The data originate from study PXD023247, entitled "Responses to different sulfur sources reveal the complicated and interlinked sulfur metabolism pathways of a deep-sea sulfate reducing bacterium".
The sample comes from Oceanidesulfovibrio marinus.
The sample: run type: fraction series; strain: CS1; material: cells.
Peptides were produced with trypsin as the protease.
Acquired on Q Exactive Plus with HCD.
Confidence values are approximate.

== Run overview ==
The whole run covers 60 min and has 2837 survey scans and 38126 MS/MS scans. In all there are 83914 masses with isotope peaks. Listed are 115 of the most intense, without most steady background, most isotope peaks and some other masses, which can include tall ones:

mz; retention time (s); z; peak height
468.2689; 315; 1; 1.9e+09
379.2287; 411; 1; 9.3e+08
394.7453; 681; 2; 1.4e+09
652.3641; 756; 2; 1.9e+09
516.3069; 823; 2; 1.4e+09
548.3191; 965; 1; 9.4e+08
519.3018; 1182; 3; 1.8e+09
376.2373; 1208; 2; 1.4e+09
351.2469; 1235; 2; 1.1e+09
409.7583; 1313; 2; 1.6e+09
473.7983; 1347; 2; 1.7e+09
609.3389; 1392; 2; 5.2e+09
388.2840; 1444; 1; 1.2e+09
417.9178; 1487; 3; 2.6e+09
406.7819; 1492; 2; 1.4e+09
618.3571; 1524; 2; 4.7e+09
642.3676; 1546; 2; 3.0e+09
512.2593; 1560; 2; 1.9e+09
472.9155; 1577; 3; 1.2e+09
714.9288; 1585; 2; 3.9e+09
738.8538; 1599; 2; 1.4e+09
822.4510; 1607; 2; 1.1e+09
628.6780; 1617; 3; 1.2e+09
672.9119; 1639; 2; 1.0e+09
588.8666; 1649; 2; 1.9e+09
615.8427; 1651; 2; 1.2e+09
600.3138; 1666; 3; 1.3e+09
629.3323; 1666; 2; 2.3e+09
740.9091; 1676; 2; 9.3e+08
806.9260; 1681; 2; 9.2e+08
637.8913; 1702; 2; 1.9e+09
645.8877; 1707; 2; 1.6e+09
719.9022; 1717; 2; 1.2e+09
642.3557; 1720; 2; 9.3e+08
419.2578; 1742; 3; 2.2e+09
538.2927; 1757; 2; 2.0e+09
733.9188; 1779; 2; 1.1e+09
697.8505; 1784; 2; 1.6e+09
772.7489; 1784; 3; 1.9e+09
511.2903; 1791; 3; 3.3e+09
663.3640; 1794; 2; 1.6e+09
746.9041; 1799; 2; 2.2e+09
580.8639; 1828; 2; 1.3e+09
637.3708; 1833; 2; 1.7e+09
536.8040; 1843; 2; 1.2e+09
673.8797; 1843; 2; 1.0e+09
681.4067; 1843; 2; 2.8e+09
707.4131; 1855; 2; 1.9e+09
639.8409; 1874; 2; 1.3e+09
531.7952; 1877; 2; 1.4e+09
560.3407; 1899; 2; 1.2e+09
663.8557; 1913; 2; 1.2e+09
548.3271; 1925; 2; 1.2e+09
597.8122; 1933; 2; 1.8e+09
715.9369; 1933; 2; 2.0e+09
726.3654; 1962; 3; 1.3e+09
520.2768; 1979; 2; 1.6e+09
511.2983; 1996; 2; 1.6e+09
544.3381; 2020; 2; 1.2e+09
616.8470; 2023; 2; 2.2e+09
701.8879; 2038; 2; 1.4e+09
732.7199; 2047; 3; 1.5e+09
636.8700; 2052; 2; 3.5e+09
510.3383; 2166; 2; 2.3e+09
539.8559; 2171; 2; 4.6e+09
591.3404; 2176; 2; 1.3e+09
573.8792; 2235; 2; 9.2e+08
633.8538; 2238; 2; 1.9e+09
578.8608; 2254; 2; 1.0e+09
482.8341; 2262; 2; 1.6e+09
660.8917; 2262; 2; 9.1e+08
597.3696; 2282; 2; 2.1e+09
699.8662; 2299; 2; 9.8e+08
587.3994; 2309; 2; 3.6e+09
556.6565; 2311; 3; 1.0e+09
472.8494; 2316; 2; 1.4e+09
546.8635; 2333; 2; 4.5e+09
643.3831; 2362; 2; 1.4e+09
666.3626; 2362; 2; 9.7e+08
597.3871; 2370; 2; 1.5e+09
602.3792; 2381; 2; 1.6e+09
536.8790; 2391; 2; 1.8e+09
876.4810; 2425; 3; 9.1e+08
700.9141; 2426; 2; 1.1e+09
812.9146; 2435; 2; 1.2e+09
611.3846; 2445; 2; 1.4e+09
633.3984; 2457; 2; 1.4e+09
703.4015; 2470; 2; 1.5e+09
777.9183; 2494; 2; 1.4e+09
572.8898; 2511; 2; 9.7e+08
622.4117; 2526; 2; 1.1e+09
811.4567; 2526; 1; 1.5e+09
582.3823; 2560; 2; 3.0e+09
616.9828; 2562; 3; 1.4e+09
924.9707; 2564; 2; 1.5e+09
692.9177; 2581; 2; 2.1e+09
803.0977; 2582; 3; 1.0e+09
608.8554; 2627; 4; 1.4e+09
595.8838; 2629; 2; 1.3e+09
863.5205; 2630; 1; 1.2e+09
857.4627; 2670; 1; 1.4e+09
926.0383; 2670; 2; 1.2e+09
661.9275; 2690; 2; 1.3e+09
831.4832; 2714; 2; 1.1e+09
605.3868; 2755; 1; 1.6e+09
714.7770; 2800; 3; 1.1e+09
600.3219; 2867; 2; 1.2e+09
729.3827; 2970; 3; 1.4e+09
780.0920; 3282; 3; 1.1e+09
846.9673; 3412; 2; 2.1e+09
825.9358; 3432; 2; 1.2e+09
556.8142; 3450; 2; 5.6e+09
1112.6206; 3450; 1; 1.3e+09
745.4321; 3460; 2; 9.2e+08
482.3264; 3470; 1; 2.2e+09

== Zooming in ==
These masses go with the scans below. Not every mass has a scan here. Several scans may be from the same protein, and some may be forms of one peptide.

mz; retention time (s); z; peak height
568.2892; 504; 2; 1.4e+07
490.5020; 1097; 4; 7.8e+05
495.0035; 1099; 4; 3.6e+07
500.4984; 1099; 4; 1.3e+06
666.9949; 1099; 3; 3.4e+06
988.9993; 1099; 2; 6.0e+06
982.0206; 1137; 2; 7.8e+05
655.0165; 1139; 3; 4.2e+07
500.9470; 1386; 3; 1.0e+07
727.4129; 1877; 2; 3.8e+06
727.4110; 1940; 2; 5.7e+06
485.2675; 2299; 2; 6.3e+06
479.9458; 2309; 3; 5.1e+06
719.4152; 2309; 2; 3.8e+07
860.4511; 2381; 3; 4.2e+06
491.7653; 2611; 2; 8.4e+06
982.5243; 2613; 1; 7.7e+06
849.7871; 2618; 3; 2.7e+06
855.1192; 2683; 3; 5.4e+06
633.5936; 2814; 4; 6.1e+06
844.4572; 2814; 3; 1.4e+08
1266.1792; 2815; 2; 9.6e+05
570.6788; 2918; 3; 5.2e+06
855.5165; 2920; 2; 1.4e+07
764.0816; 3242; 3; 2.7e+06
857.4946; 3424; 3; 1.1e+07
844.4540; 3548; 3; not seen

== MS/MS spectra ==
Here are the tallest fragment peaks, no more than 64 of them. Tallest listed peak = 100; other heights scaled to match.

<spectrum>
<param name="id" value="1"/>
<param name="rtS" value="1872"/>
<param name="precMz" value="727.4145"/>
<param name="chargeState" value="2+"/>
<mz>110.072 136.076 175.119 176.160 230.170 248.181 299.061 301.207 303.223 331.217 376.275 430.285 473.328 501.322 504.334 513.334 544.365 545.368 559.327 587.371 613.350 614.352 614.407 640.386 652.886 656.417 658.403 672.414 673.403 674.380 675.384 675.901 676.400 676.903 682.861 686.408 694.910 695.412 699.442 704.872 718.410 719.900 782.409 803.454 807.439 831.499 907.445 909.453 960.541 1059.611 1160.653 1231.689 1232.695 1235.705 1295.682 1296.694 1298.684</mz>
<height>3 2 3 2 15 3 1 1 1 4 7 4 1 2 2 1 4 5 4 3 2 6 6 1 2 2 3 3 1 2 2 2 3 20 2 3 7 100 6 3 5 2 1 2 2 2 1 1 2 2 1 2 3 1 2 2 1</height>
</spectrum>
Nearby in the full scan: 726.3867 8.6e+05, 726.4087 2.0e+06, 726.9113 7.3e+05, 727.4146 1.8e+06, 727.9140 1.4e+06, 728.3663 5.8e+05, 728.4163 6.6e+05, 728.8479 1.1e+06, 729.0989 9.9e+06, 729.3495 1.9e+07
Match: (tmt)-TVELMM(ox)QK(tmt)
Confidence: high, 85%
Protein: Disulfide bond formation protein DsbA (E8L03_08500, A0ABX6NGT6)
Assignments:
- precursor-64(2+), 695.412
- intact tag, 230.170
- y1, 376.275
- precursor-18(2+), 718.410
- b1, 331.217
- b3, 559.327
- b2, 430.285
- b4, 672.414
- y3-64, 587.371
- y2, 504.334
- b5, 803.454
- y6-64, 960.541
- y5-64, 831.499
- y7-64, 1059.611
- a1, 303.223
- y4, 782.409

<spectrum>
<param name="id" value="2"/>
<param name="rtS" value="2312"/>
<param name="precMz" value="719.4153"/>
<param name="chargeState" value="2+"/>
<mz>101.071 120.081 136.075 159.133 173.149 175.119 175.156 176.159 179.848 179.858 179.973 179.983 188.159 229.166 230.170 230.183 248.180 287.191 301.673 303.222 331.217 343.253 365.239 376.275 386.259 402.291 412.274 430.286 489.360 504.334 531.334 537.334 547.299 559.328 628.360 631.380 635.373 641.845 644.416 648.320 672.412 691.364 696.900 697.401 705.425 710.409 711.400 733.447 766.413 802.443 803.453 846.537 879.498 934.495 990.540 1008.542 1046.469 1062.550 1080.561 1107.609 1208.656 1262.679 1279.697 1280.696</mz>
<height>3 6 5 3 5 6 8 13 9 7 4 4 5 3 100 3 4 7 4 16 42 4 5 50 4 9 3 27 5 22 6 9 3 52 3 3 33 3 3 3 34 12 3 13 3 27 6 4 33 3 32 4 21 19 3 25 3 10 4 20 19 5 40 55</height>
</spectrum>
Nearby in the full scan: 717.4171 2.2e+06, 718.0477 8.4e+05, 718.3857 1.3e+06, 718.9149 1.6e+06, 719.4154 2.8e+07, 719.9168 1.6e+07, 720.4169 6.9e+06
Relative to scan 1, this peptide measures about 16.00 Da lighter. Shared peaks include that scan's b1, b2, b3, b4, b5, y1 and y2. Shifted by that mass: scan 1's y4 to 766.413.
Match: (tmt)-TVELMMQK(tmt)
Confidence: very high, 99%
Protein: Disulfide bond formation protein DsbA (E8L03_08500, A0ABX6NGT6)
Assignments:
- intact tag, 230.170
- b3, 559.328
- y1, 376.275
- b1, 331.217
- b4, 672.412
- y4, 766.413
- y3, 635.373
- b5, 803.453
- b2, 430.286
- precursor-18(2+), 710.409
- y6, 1008.542
- y2, 504.334
- y5, 879.498
- y7, 1107.609
- b6, 934.495
- a1, 303.222
- b7, 1062.550
- a2, 402.291
- a3, 531.334
- a4, 644.416
- b2-18, 412.274
- imm Q, 101.071

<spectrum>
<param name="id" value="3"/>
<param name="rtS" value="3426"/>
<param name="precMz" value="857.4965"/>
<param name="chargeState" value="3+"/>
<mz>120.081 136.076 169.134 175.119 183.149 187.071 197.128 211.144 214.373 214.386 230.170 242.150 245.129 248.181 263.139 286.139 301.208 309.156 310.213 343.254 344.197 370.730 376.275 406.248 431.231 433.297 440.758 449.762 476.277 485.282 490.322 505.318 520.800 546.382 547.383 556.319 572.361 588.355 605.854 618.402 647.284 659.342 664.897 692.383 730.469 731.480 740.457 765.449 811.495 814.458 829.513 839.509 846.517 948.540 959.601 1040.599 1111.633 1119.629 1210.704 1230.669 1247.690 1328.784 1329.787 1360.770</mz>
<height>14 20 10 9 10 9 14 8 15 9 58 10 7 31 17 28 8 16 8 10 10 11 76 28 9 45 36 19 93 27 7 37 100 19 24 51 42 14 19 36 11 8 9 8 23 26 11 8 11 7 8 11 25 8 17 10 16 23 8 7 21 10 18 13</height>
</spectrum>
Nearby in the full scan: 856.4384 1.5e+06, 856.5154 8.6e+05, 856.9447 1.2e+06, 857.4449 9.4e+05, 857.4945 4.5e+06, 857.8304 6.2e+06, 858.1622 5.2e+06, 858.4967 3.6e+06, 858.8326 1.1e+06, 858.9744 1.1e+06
Match: (tmt)-SAALPAASAAAVIQC(cam)IDILEK(tmt)
Confidence: very high, 99%
Protein: Pyridoxal phosphate-dependent aminotransferase family protein (DQK91_13205, A0A6P1ZG08)
Assignments:
- y1, 376.275
- intact tag, 230.170
- b4, 572.361
- y2, 505.318
- y3, 618.402
- y4, 731.480
- y5, 846.517
- y7, 1119.629
- y8, 1247.690
- y6, 959.601
- b11, 1111.633
- y9, 1360.770
- b7, 811.495
- b6, 740.457
- int. AAV, 242.150
- b10, 1040.599
- b12, 1210.704
- y8-17, 1230.669

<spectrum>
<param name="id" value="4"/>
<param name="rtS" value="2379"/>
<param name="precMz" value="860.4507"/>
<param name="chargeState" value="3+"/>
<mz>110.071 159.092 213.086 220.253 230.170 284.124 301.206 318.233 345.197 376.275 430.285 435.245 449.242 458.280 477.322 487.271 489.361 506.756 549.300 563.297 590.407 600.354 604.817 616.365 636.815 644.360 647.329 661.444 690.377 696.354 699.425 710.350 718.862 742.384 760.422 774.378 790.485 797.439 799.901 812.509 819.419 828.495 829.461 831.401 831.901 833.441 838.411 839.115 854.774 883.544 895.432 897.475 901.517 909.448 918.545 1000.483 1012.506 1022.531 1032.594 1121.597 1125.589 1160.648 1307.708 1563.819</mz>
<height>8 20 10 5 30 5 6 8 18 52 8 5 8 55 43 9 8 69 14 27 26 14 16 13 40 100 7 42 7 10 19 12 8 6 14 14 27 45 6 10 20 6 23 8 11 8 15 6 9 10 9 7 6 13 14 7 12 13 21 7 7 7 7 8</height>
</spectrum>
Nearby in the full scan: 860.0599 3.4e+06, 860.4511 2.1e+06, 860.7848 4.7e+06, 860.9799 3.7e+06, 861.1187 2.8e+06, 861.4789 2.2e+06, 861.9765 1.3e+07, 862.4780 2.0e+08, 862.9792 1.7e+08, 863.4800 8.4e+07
Match: (tmt)-AW(diox)QLHDIM(ox)FQNQEALTK(tmt)
Confidence: high, 90%
Protein: Disulfide bond formation protein DsbA (E8L03_08500, A0ABX6NGT6)
Assignments:
- b6(2+), 506.756
- y1, 376.275
- y2, 477.322
- y4, 661.444
- b8(2+), 636.815
- intact tag, 230.170
- y5, 790.485
- b7(2+), 563.297
- y3, 590.407
- y7, 1032.594
- imm W, 159.092
- b10(2+), 774.378
- b4, 760.422
- y6, 918.545
- b6, 1012.506
- b9(2+), 710.350
- b11(2+)+i, 831.901
- precursor-17(3+), 854.774
- b12(2+), 895.432
- b5(2+), 449.242
- b11(2+), 831.401
- imm H, 110.071
- b7, 1125.589
- b5, 897.475
- y9, 1307.708
- b3, 647.329
- y8, 1160.648
- precursor-64(3+), 839.115
- y6-17, 901.517
- b1, 301.206

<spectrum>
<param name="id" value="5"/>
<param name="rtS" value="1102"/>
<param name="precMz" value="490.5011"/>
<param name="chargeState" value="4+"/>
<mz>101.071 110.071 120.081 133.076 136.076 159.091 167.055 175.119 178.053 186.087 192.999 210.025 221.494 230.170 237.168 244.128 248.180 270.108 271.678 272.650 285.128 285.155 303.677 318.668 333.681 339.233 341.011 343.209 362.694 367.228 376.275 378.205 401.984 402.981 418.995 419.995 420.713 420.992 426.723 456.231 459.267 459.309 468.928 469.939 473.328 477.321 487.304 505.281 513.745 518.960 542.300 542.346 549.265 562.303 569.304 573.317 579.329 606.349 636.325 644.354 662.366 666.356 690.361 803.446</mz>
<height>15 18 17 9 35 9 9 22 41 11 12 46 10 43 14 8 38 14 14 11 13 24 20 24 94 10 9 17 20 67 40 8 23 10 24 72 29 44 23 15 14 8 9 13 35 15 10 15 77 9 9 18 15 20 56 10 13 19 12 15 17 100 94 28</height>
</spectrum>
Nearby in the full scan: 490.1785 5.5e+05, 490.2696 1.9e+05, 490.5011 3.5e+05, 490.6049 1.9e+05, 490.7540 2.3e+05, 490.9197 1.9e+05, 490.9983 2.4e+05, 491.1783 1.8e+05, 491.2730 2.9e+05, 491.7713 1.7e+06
Match: (tmt)-HPGDFGADAQGAM(ox)T(-h2o)K(tmt)
Confidence: high, 85%
Protein: Myoglobin (MB, P68082, Equus caballus), a common contaminant
Assignments:
- b8(2+), 513.745
- b1, 367.228
- intact tag, 230.170
- y1, 376.275
- b6(2+), 420.713
- b4(2+), 318.668
- y3(2+), 303.677
- y3, 606.349
- y3-64, 542.346
- imm H, 110.071
- imm F, 120.081
- b9(2+), 549.265
- b7(2+), 456.231
- imm Q, 101.071
- y3-64(2+), 271.678
- int. PGD, 270.108
- b4, 636.325
- a1, 339.233
- y2, 459.309

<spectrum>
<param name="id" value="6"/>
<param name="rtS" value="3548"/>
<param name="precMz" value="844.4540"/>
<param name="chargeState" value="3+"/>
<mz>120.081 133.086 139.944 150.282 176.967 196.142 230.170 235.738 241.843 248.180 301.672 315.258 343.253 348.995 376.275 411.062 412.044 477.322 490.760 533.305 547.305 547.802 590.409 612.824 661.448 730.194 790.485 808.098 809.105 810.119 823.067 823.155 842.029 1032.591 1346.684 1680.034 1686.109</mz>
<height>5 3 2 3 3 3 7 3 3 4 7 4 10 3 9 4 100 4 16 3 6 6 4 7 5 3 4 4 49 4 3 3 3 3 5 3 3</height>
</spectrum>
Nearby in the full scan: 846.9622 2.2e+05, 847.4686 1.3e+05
Relative to scan 4, the neutral mass is about 47.99 Da lighter. Shared peaks include that scan's y1, y2, y3, y4, y5 and y7. Moved by the same mass, divided by the ion's charge: scan 4's b8(2+) to 612.824.
Match: (tmt)-AWQLHDIMFQNQEALTK(tmt)
Confidence: very high, 99%
Protein: Disulfide bond formation protein DsbA (E8L03_08500, A0ABX6NGT6)
Assignments:
- b6(2+), 490.760
- y1, 376.275
- b8(2+), 612.824
- intact tag, 230.170
- b7(2+)+i, 547.802
- b7(2+), 547.305
- imm F, 120.081
- y4, 661.448
- y2, 477.322
- y5, 790.485
- y3, 590.409
- y7, 1032.591

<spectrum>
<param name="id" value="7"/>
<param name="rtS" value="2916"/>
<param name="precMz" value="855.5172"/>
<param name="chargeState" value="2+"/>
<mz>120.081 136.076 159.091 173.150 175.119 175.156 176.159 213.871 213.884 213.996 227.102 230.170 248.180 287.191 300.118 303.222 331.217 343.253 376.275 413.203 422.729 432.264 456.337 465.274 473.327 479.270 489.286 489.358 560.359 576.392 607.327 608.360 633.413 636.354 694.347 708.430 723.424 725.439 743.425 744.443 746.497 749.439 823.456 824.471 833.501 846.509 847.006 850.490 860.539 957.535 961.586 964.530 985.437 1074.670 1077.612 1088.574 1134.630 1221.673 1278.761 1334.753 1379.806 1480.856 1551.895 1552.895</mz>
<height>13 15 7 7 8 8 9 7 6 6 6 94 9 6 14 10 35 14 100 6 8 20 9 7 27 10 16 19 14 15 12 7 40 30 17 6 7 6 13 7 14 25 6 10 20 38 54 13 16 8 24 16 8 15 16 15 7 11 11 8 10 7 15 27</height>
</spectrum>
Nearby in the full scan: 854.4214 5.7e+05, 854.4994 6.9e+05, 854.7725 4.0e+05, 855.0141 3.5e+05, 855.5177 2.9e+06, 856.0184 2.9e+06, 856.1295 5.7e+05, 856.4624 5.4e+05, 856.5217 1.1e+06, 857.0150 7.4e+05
Match: (tmt)-TTGFLTNLGSIK(tmt)
Confidence: very high, 99%
Protein: Pyridoxal phosphate-dependent aminotransferase family protein (DQK91_13205, A0A6P1ZG08)
Assignments:
- y1, 376.275
- intact tag, 230.170
- precursor-17(2+), 847.006
- y4, 633.413
- precursor-18(2+), 846.509
- b1, 331.217
- b4, 636.354
- b5, 749.439
- y7, 961.586
- b2, 432.264
- y2, 489.358
- b7, 964.530
- b8, 1077.612
- y6, 860.539
- b3, 489.286
- y3, 576.392
- y8, 1074.670
- y5, 746.497
- imm F, 120.081
- b6, 850.490
- y10, 1278.761
- b10, 1221.673
- a1, 303.222
- y11, 1379.806
- b11, 1334.753
- b9, 1134.630
- a4, 608.360

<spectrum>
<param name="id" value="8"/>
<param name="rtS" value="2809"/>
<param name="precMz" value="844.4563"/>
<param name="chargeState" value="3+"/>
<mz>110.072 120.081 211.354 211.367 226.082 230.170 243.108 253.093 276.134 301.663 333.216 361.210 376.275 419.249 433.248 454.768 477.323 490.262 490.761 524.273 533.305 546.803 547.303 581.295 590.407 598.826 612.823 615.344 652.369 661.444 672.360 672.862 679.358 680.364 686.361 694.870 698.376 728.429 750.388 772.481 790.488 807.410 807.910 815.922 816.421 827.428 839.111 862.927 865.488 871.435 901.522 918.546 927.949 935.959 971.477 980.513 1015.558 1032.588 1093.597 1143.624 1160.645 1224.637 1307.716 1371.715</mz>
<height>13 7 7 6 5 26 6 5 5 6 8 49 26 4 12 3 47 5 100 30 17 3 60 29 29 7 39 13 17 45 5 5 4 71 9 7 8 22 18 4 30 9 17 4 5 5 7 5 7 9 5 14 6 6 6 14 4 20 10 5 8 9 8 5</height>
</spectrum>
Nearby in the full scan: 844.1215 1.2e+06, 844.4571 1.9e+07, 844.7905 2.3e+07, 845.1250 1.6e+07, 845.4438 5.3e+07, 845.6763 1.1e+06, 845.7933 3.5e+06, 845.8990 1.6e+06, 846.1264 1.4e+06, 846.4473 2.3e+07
The same precursor as scan 6, but 12 min earlier. Recurring here: that scan's b7(2+), b8(2+), y1, y2, y3, y4, y5 and y7.
Match: (tmt)-AWQLHDIMFQNQEALTK(tmt)
Confidence: very high, 99%
Protein: Disulfide bond formation protein DsbA (E8L03_08500, A0ABX6NGT6)
Assignments:
- b6(2+), 490.761
- b7(2+), 547.303
- y2, 477.323
- y4, 661.444
- b8(2+), 612.823
- y5, 790.488
- y3, 590.407
- y1, 376.275
- intact tag, 230.170
- b4, 728.429
- y7, 1032.588
- b10(2+), 750.388
- b11(2+)+i, 807.910
- y6, 918.546
- b6, 980.513
- imm H, 110.072
- b3, 615.344
- b5(2+), 433.248
- b7, 1093.597
- b8, 1224.637
- b12(2+), 871.435
- b9(2+), 686.361
- b11(2+), 807.410
- y9, 1307.716
- y8, 1160.645
- imm F, 120.081
- b5, 865.488
- int. QN, 243.108
- b14(2+), 971.477
- b13(2+), 935.959
- int. FQ, 276.134
- y8-17, 1143.624
- b12-17(2+), 862.927
- b9, 1371.715
- y6-17, 901.522
- int. HD, 253.093
- y7-17, 1015.558
- y5-18, 772.481

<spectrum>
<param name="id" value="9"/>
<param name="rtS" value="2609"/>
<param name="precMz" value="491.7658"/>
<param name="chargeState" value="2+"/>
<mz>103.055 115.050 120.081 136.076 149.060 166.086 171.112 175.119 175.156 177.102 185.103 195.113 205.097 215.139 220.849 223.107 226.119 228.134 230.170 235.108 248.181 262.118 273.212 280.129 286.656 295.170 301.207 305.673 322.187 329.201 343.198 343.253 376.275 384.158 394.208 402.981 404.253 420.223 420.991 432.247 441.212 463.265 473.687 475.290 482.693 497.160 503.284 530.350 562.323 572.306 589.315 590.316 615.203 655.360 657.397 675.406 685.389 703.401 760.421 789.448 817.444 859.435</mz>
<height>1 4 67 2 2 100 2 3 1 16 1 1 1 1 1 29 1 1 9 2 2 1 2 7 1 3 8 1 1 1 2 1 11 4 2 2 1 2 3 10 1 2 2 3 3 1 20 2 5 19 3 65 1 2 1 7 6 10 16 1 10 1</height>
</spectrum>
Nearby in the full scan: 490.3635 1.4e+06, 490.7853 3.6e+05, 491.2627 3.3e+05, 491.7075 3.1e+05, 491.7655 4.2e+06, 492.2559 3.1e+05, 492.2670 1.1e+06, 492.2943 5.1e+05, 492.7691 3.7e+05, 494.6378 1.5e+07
Match: (tmt)-AMASIGGF
Confidence: very high, 99%
Protein: Pyridoxal phosphate-dependent aminotransferase family protein (DQK91_13205, A0A6P1ZG08)
Assignments:
- y1, 166.086
- imm F, 120.081
- b4, 590.316
- y2, 223.107
- b3, 503.284
- b4-18, 572.306
- b6, 760.421
- b5, 703.401
- b2, 432.247
- b7, 817.444
- intact tag, 230.170
- b1, 301.207
- a5, 675.406
- y3, 280.129
- b5-18, 685.389
- a4, 562.323
- int. GG, 115.050
- a3, 475.290
- a1, 273.212
- int. IG, 171.112
- y2-18, 205.097
- y3-18, 262.118
- int. IGG, 228.134
- a2, 404.253
- a7, 789.448

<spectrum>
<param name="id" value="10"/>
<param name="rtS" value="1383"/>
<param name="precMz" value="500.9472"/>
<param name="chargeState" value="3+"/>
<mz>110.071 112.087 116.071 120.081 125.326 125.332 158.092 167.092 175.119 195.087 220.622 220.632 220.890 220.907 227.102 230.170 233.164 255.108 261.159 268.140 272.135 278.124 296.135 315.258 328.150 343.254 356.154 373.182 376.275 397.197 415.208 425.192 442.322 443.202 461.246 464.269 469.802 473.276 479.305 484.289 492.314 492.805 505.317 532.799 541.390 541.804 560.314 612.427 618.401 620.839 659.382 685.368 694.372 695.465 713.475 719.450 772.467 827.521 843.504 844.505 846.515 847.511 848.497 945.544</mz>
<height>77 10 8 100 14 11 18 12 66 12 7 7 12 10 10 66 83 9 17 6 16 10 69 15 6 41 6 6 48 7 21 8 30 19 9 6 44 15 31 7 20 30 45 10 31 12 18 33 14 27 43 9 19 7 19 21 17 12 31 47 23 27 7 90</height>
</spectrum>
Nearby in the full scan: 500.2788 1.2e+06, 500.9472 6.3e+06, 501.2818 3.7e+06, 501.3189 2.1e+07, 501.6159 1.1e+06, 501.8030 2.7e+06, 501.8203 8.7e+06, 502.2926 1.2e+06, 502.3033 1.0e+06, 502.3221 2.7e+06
Match: LFTGHPETLEK(tmt)
Confidence: very high, 99%
Protein: Myoglobin (MB, P68082, Equus caballus), a common contaminant
Assignments:
- imm F, 120.081
- y6, 945.544
- a2, 233.164
- imm H, 110.071
- int. TGH, 296.135
- intact tag, 230.170
- y1, 376.275
- y2, 505.317
- y9(2+), 620.839
- y4, 719.450
- y10(2+), 694.372
- int. FTGH, 443.202
- b2, 261.159
- y6(2+), 473.276
- y3, 618.401
- y7(2+), 541.804
- int. TGH-18, 278.124
- y7-18(2+), 532.799
- y10-18(2+), 685.368
- y5, 848.497
- int. PET, 328.150
- y6-18(2+), 464.269

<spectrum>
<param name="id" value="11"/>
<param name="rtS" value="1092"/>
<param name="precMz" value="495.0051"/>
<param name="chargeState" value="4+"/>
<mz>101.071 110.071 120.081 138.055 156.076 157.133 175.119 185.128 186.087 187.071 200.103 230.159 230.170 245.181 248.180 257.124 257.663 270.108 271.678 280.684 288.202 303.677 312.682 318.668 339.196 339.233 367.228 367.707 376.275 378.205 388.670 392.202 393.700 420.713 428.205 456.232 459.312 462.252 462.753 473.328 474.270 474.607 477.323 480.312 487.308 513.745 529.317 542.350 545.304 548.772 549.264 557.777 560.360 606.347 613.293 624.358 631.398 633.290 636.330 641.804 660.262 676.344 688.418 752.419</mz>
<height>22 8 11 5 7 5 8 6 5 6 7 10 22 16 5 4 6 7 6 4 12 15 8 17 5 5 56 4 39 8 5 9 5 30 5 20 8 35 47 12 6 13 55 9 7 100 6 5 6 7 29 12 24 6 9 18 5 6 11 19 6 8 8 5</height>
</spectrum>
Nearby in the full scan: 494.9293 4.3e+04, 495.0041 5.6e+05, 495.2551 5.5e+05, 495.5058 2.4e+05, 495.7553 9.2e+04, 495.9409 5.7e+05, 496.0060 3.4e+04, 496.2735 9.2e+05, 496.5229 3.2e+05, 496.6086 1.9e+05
Compared with scan 5, this peptide measures about 18.02 Da heavier. Recurring here: scan 5's b1, b4, b4(2+), b6(2+), b7(2+), b8(2+), b9(2+) and y1. Shifted by that mass, divided by the ion's charge: that scan's y2 to 477.323, y3 to 624.358, y3(2+) to 312.682.
Match: (tmt)-HPGDFGADAQGAM(ox)TK(tmt)
Confidence: very high, 99%
Protein: Myoglobin (MB, P68082, Equus caballus), a common contaminant
Assignments:
- b8(2+), 513.745
- b1, 367.228
- y2, 477.323
- y1, 376.275
- b6(2+), 420.713
- b9(2+), 549.264
- y3-64, 560.360
- intact tag, 230.170
- imm Q, 101.071
- b7(2+), 456.232
- b11(2+), 641.804
- y3, 624.358
- b4(2+), 318.668
- y3-18(2+), 303.677
- imm F, 120.081
- b4, 636.330
- y2-18(2+), 230.159
- b10(2+), 613.293
- b5(2+), 392.202
- imm H, 110.071
- y3(2+), 312.682
- y2-18, 459.312
- y5-64, 688.418
- int. PGD, 270.108
- int. AQ, 200.103
- int. AD, 187.071
- b11-17(2+), 633.290
- y3-18, 606.347
- a1, 339.233
- int. QG, 186.087
- y5, 752.419
- y4-18(2+), 339.196
- y4-64, 631.398
- int. AQG, 257.124
- y3-64(2+), 280.684
- y5-18(2+), 367.707

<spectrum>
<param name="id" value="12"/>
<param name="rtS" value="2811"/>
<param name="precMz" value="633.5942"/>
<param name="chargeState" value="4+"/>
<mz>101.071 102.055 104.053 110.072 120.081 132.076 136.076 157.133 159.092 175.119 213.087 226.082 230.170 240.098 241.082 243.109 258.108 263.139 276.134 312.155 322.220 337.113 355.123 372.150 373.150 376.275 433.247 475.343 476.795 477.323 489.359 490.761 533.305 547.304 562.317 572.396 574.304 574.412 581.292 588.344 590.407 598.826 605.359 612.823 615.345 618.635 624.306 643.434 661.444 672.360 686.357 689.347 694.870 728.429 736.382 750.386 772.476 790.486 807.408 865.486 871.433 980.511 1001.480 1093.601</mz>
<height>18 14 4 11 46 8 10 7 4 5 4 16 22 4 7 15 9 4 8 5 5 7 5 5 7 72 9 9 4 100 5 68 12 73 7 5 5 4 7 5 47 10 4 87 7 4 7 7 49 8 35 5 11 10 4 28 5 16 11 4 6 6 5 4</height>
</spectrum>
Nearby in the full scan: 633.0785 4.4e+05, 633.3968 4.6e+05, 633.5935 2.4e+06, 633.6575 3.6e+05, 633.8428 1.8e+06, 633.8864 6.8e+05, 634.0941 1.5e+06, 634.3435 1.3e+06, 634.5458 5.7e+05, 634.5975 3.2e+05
Same neutral mass as scan 8, at another charge and at about the same time. The peaks in common include that scan's b10(2+), b11(2+), b12(2+), y1, y2, y3, y4 and y5.
Match: (tmt)-AWQLHDIMFQNQEALTK(tmt)
Confidence: very high, 99%
Protein: Disulfide bond formation protein DsbA (E8L03_08500, A0ABX6NGT6)
Assignments:
- y2, 477.323
- b8(2+), 612.823
- b7(2+), 547.304
- y1, 376.275
- b6(2+), 490.761
- y4, 661.444
- y3, 590.407
- imm F, 120.081
- b9(2+), 686.357
- b10(2+), 750.386
- intact tag, 230.170
- imm Q, 101.071
- y5, 790.486
- int. QN, 243.109
- imm E, 102.055
- b11(2+), 807.408
- imm H, 110.072
- b4, 728.429
- b5(2+), 433.247
- int. QE, 258.108
- int. FQ, 276.134
- b3, 615.345
- y4-18, 643.434
- b12(2+), 871.433
- b6, 980.511
- y5-18, 772.476
- y3-18, 572.396
- y4-18(2+), 322.220
- int. NQE, 372.150
- b7, 1093.601
- imm M, 104.053
- int. QE-18, 240.098
- b5, 865.486
- imm W, 159.092

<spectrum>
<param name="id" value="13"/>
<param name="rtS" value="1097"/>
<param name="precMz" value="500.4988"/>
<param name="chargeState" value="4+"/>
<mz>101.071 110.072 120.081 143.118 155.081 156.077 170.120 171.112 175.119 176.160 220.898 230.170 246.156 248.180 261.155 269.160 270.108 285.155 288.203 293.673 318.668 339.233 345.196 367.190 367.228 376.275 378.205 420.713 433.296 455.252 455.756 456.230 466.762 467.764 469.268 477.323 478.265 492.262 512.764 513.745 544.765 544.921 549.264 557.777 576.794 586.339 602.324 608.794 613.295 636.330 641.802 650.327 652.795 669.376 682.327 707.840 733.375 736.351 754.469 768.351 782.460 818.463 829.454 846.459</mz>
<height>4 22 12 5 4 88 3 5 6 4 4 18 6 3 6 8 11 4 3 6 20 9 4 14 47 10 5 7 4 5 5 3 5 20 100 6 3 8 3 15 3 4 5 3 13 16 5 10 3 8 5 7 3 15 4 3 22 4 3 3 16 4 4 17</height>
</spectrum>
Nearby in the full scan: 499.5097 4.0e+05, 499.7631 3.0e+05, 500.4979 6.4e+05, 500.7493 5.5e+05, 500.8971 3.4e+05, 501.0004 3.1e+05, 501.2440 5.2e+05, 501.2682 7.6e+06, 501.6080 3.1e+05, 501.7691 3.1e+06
Match: no peptide assigned

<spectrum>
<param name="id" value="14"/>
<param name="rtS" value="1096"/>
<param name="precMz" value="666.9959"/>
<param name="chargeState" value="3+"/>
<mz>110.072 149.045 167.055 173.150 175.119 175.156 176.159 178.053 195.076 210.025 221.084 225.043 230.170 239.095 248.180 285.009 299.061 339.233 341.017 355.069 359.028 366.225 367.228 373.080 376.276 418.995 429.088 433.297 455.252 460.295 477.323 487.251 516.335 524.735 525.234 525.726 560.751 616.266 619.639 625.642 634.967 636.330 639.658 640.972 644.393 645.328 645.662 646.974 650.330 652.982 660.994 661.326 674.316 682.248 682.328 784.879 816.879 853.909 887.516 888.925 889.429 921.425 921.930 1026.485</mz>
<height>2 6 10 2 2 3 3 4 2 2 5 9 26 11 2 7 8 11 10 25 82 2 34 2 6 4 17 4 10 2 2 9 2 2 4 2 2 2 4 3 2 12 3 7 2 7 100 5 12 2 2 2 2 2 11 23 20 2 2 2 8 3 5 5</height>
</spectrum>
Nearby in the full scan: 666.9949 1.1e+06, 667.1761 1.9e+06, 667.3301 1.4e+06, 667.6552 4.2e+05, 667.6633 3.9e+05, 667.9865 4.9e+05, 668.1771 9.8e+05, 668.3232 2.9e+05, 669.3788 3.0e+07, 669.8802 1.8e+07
Match: (tmt)-HPGDFGADAQGAM(ox)TK(tmt) plus a sodium ion in place of a proton (+21.982 Da), site not determined
Confidence: very low, 35%
Protein: Myoglobin (MB, P68082, Equus caballus), a common contaminant, if the peptide is right
Assignments:
- precursor-64(3+), 645.662
- b1, 367.228
- intact tag, 230.170
- y14-64(2+), 784.879
- y14(2+), 816.879
- y11-64(2+), 650.330
- b4, 636.330
- a1, 339.233
- y11(2+), 682.328
- y1, 376.276
- y2, 477.323
- precursor-17(3+), 661.326
- b8(2+), 524.735
- imm H, 110.072
- y7-64, 887.516
- precursor-18(3+), 660.994
- y2-17, 460.295

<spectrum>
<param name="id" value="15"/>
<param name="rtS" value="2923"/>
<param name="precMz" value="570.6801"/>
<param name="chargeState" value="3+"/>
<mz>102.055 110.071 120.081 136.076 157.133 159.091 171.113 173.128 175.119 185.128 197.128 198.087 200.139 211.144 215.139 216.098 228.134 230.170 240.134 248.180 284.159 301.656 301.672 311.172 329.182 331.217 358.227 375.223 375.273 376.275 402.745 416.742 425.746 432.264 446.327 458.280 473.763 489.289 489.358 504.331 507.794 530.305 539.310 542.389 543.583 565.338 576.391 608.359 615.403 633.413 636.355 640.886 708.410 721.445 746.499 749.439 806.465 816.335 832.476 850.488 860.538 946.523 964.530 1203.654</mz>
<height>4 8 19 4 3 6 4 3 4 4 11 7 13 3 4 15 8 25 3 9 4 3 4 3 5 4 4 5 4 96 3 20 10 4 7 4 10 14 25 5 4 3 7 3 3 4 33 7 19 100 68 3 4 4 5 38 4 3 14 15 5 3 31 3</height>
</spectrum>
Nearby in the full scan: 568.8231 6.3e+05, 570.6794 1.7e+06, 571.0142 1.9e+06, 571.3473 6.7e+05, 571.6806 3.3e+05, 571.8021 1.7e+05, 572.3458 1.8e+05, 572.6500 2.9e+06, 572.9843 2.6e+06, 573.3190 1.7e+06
The same neutral mass as scan 7, at another charge and at about the same time. Recurring here: that scan's b6, b7, y1, y2, y3, y4, y5 and y6.
Match: (tmt)-TTGFLTNLGSIK(tmt)
Confidence: very high, 99%
Protein: Pyridoxal phosphate-dependent aminotransferase family protein (DQK91_13205, A0A6P1ZG08)
Assignments:
- y4, 633.413
- y1, 376.275
- b4, 636.355
- b5, 749.439
- y3, 576.391
- b7, 964.530
- y2, 489.358
- intact tag, 230.170
- imm F, 120.081
- y4-18, 615.403
- b6, 850.488
- int. TN, 216.098
- b6-18, 832.476
- b3, 489.289
- int. NL-28, 200.139
- int. LT-18, 197.128
- int. NL, 228.134
- int. TN-18, 198.087
- a4, 608.359
- y6, 860.538
- y5, 746.499
- int. LTN, 329.182
- a5, 721.445
- b1, 331.217
- int. LG, 171.113
- int. LT, 215.139
- b2, 432.264
- b10-18, 1203.654
- b7-18, 946.523
- int. LTN-18, 311.172

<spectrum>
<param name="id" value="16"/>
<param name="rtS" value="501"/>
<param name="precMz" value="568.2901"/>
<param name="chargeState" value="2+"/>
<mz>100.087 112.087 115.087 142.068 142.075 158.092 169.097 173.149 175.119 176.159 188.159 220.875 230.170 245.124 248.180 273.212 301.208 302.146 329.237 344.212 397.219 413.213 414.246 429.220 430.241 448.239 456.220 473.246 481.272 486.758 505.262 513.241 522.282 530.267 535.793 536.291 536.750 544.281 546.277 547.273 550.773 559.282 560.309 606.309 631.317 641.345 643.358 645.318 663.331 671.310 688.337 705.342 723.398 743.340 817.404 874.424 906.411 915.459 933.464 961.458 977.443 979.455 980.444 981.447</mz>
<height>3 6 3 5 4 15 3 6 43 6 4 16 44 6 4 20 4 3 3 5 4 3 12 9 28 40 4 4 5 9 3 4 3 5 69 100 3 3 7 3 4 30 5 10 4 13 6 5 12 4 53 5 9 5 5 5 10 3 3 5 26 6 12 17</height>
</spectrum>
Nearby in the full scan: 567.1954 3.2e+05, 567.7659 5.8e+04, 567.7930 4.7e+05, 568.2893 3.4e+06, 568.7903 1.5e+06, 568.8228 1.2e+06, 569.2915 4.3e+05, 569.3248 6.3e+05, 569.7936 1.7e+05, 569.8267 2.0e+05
Match: (tmt)-W(diox)GTGPGGSR
Confidence: high, 90%
Protein: Pyridoxal phosphate-dependent aminotransferase family protein (DQK91_13205, A0A6P1ZG08)
Assignments:
- y8, 688.337
- intact tag, 230.170
- y1, 175.119
- b1, 448.239
- precursor-18(2+), 559.282
- y1-17, 158.092
- b4, 663.331
- b3, 606.309
- y2-17, 245.124
- imm R-17, 112.087
- b7, 874.424
- b8, 961.458
- y6, 530.267
- b6, 817.404
- b4-18, 645.318
- y7, 631.317
- y6-17, 513.241
- y5-17, 456.220
- y5, 473.246
- y8-17, 671.310
- a8, 933.464
- b2, 505.262
- y3-17, 302.146

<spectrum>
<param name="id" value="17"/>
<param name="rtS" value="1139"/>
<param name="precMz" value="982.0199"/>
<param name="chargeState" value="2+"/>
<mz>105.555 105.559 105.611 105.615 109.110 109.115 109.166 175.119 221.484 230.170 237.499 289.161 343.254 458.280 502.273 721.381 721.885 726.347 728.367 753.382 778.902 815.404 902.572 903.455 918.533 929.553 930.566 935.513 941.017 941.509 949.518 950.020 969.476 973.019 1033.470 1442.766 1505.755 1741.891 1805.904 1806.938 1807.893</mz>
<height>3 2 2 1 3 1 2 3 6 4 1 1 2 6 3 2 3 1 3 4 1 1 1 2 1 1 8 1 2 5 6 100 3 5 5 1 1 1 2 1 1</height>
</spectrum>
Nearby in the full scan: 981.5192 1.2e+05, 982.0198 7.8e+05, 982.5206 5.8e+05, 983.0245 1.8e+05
Match: (tmt)-LDK(tmt)DAM(ox)SPEVNNR
Confidence: very high, 99%
Protein: Disulfide bond formation protein DsbA (E8L03_08500, A0ABX6NGT6)
Assignments:
- precursor-64(2+), 950.020
- b4, 930.566
- b2, 458.280
- precursor-18(2+), 973.019
- y9, 1033.470
- y11(2+), 753.382
- intact tag, 230.170
- y4, 502.273
- y1, 175.119
- y6, 728.367
- y11-64(2+)+i, 721.885
- y9-64, 969.476
- y11-64(2+), 721.381
- b1, 343.254
- a4, 902.572
- y11, 1505.755
- y2, 289.161
- y7, 815.404

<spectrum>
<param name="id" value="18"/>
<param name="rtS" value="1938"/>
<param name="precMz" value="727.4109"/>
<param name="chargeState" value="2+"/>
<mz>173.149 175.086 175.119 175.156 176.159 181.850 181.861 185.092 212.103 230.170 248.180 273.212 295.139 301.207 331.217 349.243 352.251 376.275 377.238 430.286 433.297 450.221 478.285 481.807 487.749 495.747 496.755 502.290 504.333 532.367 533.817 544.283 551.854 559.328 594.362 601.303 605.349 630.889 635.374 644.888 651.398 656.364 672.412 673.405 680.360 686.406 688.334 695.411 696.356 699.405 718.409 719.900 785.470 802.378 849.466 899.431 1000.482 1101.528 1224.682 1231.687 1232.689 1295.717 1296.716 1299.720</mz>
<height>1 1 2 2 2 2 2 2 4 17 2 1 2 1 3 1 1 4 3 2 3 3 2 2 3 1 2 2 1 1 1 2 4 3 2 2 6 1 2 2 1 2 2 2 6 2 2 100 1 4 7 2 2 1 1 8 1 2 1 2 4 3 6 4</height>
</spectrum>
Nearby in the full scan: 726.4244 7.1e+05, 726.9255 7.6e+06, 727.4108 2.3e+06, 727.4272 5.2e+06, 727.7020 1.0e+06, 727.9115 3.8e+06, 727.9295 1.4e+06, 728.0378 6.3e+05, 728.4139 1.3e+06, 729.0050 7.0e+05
The same precursor as scan 1. A modification may sit on another residue here, which would move the fragments between the two sites. Recurring here: that scan's b1, b2, b3, b4, y1 and y2.
Match: (tmt)-TVELM(ox)MQK(tmt)
Confidence: high, 85%
Protein: Disulfide bond formation protein DsbA (E8L03_08500, A0ABX6NGT6)
Assignments:
- precursor-64(2+), 695.411
- intact tag, 230.170
- precursor-18(2+), 718.409
- y1, 376.275
- b1, 331.217
- b3, 559.328
- b2, 430.286
- b4, 672.412
- y3, 635.374
- y2, 504.333

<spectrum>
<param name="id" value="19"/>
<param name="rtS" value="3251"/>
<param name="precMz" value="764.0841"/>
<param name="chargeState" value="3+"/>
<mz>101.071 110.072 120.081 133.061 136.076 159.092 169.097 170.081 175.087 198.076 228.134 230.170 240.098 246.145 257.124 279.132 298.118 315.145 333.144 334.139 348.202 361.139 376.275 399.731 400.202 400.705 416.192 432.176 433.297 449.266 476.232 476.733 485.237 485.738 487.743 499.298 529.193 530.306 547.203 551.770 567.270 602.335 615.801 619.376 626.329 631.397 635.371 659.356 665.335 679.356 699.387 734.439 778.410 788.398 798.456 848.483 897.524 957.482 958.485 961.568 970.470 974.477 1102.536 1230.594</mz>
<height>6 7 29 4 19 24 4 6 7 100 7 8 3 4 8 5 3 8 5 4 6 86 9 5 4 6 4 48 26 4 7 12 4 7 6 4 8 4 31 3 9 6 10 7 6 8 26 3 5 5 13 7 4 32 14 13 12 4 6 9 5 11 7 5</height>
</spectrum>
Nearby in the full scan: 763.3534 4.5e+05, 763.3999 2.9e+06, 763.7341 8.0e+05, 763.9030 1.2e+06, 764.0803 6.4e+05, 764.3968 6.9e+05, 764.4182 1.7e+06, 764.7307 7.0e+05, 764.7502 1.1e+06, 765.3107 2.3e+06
Match: (tmt)-GLSDGEWQQVLNVW(ox)GK(tmt)
Confidence: moderate, 75%
Protein: Myoglobin (MB, P68082, Equus caballus), a common contaminant, if the peptide is right
Assignments:
- b6, 788.398
- y2, 433.297
- y3, 635.371
- imm W, 159.092
- y5, 848.483
- b7, 974.477
- y1, 376.275
- y6, 961.568
- intact tag, 230.170
- y4, 734.439
- b8, 1102.536
- imm Q, 101.071
- b4, 602.335
- b9, 1230.594
- int. NVW(ox), 416.192
- b5, 659.356

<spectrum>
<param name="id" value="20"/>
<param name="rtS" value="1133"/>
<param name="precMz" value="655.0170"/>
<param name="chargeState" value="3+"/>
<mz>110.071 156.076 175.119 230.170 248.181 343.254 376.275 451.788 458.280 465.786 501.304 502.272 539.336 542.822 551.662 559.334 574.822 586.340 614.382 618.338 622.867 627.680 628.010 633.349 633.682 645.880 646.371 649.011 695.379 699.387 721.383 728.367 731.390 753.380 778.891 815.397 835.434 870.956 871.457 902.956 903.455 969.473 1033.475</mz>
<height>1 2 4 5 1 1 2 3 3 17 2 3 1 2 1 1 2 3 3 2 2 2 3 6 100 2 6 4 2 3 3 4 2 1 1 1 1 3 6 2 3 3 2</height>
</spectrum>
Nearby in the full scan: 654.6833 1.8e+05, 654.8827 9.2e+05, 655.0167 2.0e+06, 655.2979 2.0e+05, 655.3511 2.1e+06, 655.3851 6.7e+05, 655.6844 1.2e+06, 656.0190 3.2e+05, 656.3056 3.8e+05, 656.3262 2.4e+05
Same neutral mass as scan 17, in a different charge state and at about the same time. The peaks in common include that scan's b1, b2, y1, y4, y6, y7, y9 and y11(2+).
Match: (tmt)-LDK(tmt)DAM(ox)SPEVNNR
Confidence: very high, 99%
Protein: Disulfide bond formation protein DsbA (E8L03_08500, A0ABX6NGT6)
Assignments:
- precursor-64(3+), 633.682
- b4(2+), 465.786
- intact tag, 230.170
- y1, 175.119
- precursor-18(3+), 649.011
- y6, 728.367
- b2, 458.280
- y9-64, 969.473
- y4, 502.272
- y11-64(2+), 721.383
- b7(2+), 618.338
- b5(2+), 501.304
- y9, 1033.475
- b9(2+), 731.390
- b6(2+), 574.822
- b1, 343.254
- y7, 815.397
- y11(2+), 753.380

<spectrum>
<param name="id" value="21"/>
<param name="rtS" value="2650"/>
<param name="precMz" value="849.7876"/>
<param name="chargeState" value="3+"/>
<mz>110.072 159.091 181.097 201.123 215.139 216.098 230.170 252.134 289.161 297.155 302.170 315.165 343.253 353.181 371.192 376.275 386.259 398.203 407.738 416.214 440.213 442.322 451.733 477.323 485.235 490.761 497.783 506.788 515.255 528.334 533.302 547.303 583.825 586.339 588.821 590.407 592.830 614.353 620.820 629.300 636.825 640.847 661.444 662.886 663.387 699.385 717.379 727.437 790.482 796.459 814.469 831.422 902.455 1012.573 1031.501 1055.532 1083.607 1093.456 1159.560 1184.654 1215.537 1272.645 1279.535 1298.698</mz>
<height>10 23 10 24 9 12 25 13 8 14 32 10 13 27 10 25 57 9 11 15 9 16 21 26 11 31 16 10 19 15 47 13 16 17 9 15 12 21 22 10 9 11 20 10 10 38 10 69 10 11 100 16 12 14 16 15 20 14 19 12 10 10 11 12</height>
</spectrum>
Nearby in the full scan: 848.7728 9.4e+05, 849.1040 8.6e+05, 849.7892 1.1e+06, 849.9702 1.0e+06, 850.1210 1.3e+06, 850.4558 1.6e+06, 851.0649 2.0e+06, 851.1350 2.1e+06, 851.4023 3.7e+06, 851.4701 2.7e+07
Relative to scan 12, this peptide measures about 15.99 Da heavier. The peaks in common include that scan's b6(2+), b7(2+), y1, y2, y3, y4 and y5. Moved by the same mass, divided by the ion's charge: scan 12's b8(2+) to 620.820.
Match: (tmt)-AWQLHDIM(ox)FQNQEALTK(tmt)
Confidence: very high, 99%
Protein: Disulfide bond formation protein DsbA (E8L03_08500, A0ABX6NGT6)
Assignments:
- b6(2+), 490.761
- y2, 477.323
- intact tag, 230.170
- y1, 376.275
- imm W, 159.091
- b8(2+), 620.820
- y4, 661.444
- y3, 590.407
- b7(2+), 547.303
- imm H, 110.072
- y5, 790.482

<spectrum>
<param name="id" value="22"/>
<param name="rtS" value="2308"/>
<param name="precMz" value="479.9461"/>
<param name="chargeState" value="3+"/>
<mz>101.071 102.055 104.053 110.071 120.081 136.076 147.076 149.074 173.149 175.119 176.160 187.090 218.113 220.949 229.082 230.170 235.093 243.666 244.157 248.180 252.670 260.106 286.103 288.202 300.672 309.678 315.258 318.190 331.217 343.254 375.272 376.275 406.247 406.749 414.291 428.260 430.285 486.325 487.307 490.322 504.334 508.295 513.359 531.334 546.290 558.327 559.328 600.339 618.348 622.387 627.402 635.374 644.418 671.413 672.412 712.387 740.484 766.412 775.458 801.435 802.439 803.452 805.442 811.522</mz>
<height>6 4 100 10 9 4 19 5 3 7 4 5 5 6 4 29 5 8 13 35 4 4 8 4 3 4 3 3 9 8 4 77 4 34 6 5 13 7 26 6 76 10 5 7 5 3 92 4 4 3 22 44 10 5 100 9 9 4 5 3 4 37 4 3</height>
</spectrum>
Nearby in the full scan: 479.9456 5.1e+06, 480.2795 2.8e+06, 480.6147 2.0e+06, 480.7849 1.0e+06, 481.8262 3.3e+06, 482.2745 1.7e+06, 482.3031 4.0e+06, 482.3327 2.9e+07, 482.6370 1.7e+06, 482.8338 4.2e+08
Same neutral mass as scan 2, at another charge and at about the same time. Recurring here: that scan's b2, b3, b4, b5, y1, y2, y3 and y4.
Match: (tmt)-TVELMMQK(tmt)
Confidence: very high, 99%
Protein: Disulfide bond formation protein DsbA (E8L03_08500, A0ABX6NGT6)
Assignments:
- imm M, 104.053
- b4, 672.412
- b3, 559.328
- y1, 376.275
- y2, 504.334
- y3, 635.374
- b5, 803.452
- intact tag, 230.170
- y2-17, 487.307
- y2-17(2+), 244.157
- b2, 430.285
- a4, 644.418
- b1, 331.217
- y2-18, 486.325
- a3, 531.334
- imm Q, 101.071
- a5, 775.458
- int. MQ, 260.106
- y4, 766.412
- y2(2+), 252.670
- imm E, 102.055
- y3-17(2+), 309.678
- y3-17, 618.348
- y3(2+), 318.190

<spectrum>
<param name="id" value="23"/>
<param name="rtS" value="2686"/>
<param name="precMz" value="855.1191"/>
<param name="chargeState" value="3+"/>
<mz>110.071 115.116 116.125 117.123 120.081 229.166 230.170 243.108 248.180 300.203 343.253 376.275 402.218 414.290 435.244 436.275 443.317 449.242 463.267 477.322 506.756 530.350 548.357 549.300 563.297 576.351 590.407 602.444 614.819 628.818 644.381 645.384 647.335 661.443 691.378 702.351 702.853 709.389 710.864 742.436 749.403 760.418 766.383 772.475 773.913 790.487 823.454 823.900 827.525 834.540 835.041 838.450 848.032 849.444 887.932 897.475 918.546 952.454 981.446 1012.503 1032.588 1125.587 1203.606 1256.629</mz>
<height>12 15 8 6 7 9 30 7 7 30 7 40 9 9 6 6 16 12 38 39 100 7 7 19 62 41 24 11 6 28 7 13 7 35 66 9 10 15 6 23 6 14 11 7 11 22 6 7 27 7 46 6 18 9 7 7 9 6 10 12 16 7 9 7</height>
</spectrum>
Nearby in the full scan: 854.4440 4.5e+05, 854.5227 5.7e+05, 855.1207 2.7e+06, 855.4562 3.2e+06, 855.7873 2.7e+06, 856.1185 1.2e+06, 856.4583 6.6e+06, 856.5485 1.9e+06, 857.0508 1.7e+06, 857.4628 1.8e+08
Against scan 4, the neutral mass is about 15.99 Da lighter. Shared peaks include scan 4's b7(2+), y1, y2, y3, y4, y5, y6 and y7. Shifted by that mass, divided by the ion's charge: that scan's b8(2+) to 628.818, b9(2+) to 702.351, b10(2+) to 766.383.
Match: (tmt)-AW(diox)QLHDIMFQNQEALTK(tmt)
Confidence: high, 85%
Protein: Disulfide bond formation protein DsbA (E8L03_08500, A0ABX6NGT6)
Assignments:
- b6(2+), 506.756
- b7(2+), 563.297
- y1, 376.275
- y2, 477.322
- y4, 661.443
- intact tag, 230.170
- b8(2+), 628.818
- y3, 590.407
- y5, 790.487
- y7, 1032.588
- b4, 760.418
- imm H, 110.071
- b5(2+), 449.242
- b6, 1012.503
- b10(2+), 766.383
- b9(2+)+i, 702.853
- b9(2+), 702.351
- precursor-17(3+), 849.444
- y6, 918.546
- b7, 1125.587
- int. QN, 243.108
- b3, 647.335
- b5, 897.475
- b8, 1256.629
- y5-18, 772.475
- imm F, 120.081

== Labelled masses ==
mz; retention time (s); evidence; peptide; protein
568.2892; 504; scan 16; (tmt)-W(diox)GTGPGGSR; Pyridoxal phosphate-dependent aminotransferase family protein (A0A6P1ZG08)
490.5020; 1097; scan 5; (tmt)-HPGDFGADAQGAM(ox)T(-h2o)K(tmt); MB of Equus caballus, a contaminant
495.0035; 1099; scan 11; (tmt)-HPGDFGADAQGAM(ox)TK(tmt); MB of Equus caballus, a contaminant
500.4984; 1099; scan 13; unknown; -
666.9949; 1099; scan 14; (tmt)-HPGDFGADAQGAM(ox)TK(tmt) with a sodium ion in place of a proton (+21.982 Da); the site is not settled (only a guess); MB of Equus caballus, a contaminant, if the peptide is right
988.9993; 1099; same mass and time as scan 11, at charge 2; (tmt)-HPGDFGADAQGAM(ox)TK(tmt); MB of Equus caballus, a contaminant
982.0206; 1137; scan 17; (tmt)-LDK(tmt)DAM(ox)SPEVNNR; Disulfide bond formation protein DsbA (A0ABX6NGT6)
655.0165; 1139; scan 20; (tmt)-LDK(tmt)DAM(ox)SPEVNNR; Disulfide bond formation protein DsbA (A0ABX6NGT6)
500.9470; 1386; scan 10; LFTGHPETLEK(tmt); MB of Equus caballus, a contaminant
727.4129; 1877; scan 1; (tmt)-TVELMM(ox)QK(tmt); Disulfide bond formation protein DsbA (A0ABX6NGT6)
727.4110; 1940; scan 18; (tmt)-TVELM(ox)MQK(tmt); Disulfide bond formation protein DsbA (A0ABX6NGT6)
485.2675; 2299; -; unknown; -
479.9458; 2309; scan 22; (tmt)-TVELMMQK(tmt); Disulfide bond formation protein DsbA (A0ABX6NGT6)
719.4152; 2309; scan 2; (tmt)-TVELMMQK(tmt); Disulfide bond formation protein DsbA (A0ABX6NGT6)
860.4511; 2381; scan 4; (tmt)-AW(diox)QLHDIM(ox)FQNQEALTK(tmt); Disulfide bond formation protein DsbA (A0ABX6NGT6)
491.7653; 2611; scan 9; (tmt)-AMASIGGF; Pyridoxal phosphate-dependent aminotransferase family protein (A0A6P1ZG08)
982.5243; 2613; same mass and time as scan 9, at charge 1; (tmt)-AMASIGGF; Pyridoxal phosphate-dependent aminotransferase family protein (A0A6P1ZG08)
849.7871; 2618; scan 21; (tmt)-AWQLHDIM(ox)FQNQEALTK(tmt); Disulfide bond formation protein DsbA (A0ABX6NGT6)
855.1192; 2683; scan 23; (tmt)-AW(diox)QLHDIMFQNQEALTK(tmt); Disulfide bond formation protein DsbA (A0ABX6NGT6)
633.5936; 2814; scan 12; (tmt)-AWQLHDIMFQNQEALTK(tmt); Disulfide bond formation protein DsbA (A0ABX6NGT6)
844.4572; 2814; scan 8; (tmt)-AWQLHDIMFQNQEALTK(tmt); Disulfide bond formation protein DsbA (A0ABX6NGT6)
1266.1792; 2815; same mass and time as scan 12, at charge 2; (tmt)-AWQLHDIMFQNQEALTK(tmt); Disulfide bond formation protein DsbA (A0ABX6NGT6)
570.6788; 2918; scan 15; (tmt)-TTGFLTNLGSIK(tmt); Pyridoxal phosphate-dependent aminotransferase family protein (A0A6P1ZG08)
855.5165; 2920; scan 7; (tmt)-TTGFLTNLGSIK(tmt); Pyridoxal phosphate-dependent aminotransferase family protein (A0A6P1ZG08)
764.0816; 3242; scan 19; (tmt)-GLSDGEWQQVLNVW(ox)GK(tmt) (uncertain); MB of Equus caballus, a contaminant, if the peptide is right
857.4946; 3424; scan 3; (tmt)-SAALPAASAAAVIQC(cam)IDILEK(tmt); Pyridoxal phosphate-dependent aminotransferase family protein (A0A6P1ZG08)
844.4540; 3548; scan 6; (tmt)-AWQLHDIMFQNQEALTK(tmt); Disulfide bond formation protein DsbA (A0ABX6NGT6)

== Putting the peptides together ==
- Scans 1, 2, 4, 6, 8, 12, 17, 18, 20, 21, 22 and 23: 3 peptides of Disulfide bond formation protein DsbA (E8L03_08500, A0ABX6NGT6). These scans cover residues 123-130, 168-184 and 204-216 of its 287 residues.
- Scans 3, 7, 9, 15 and 16: 4 peptides of Pyridoxal phosphate-dependent aminotransferase family protein (DQK91_13205, A0A6P1ZG08). These scans cover residues 72-80, 109-120, 247-254 and 276-296 of its 423 residues.
- Scans 5, 10 and 11: 2 peptides of Myoglobin (MB, P68082, Equus caballus), a common contaminant. These scans cover residues 33-43 and 120-134 of its 154 residues. Scans 14 and 19 may belong here too.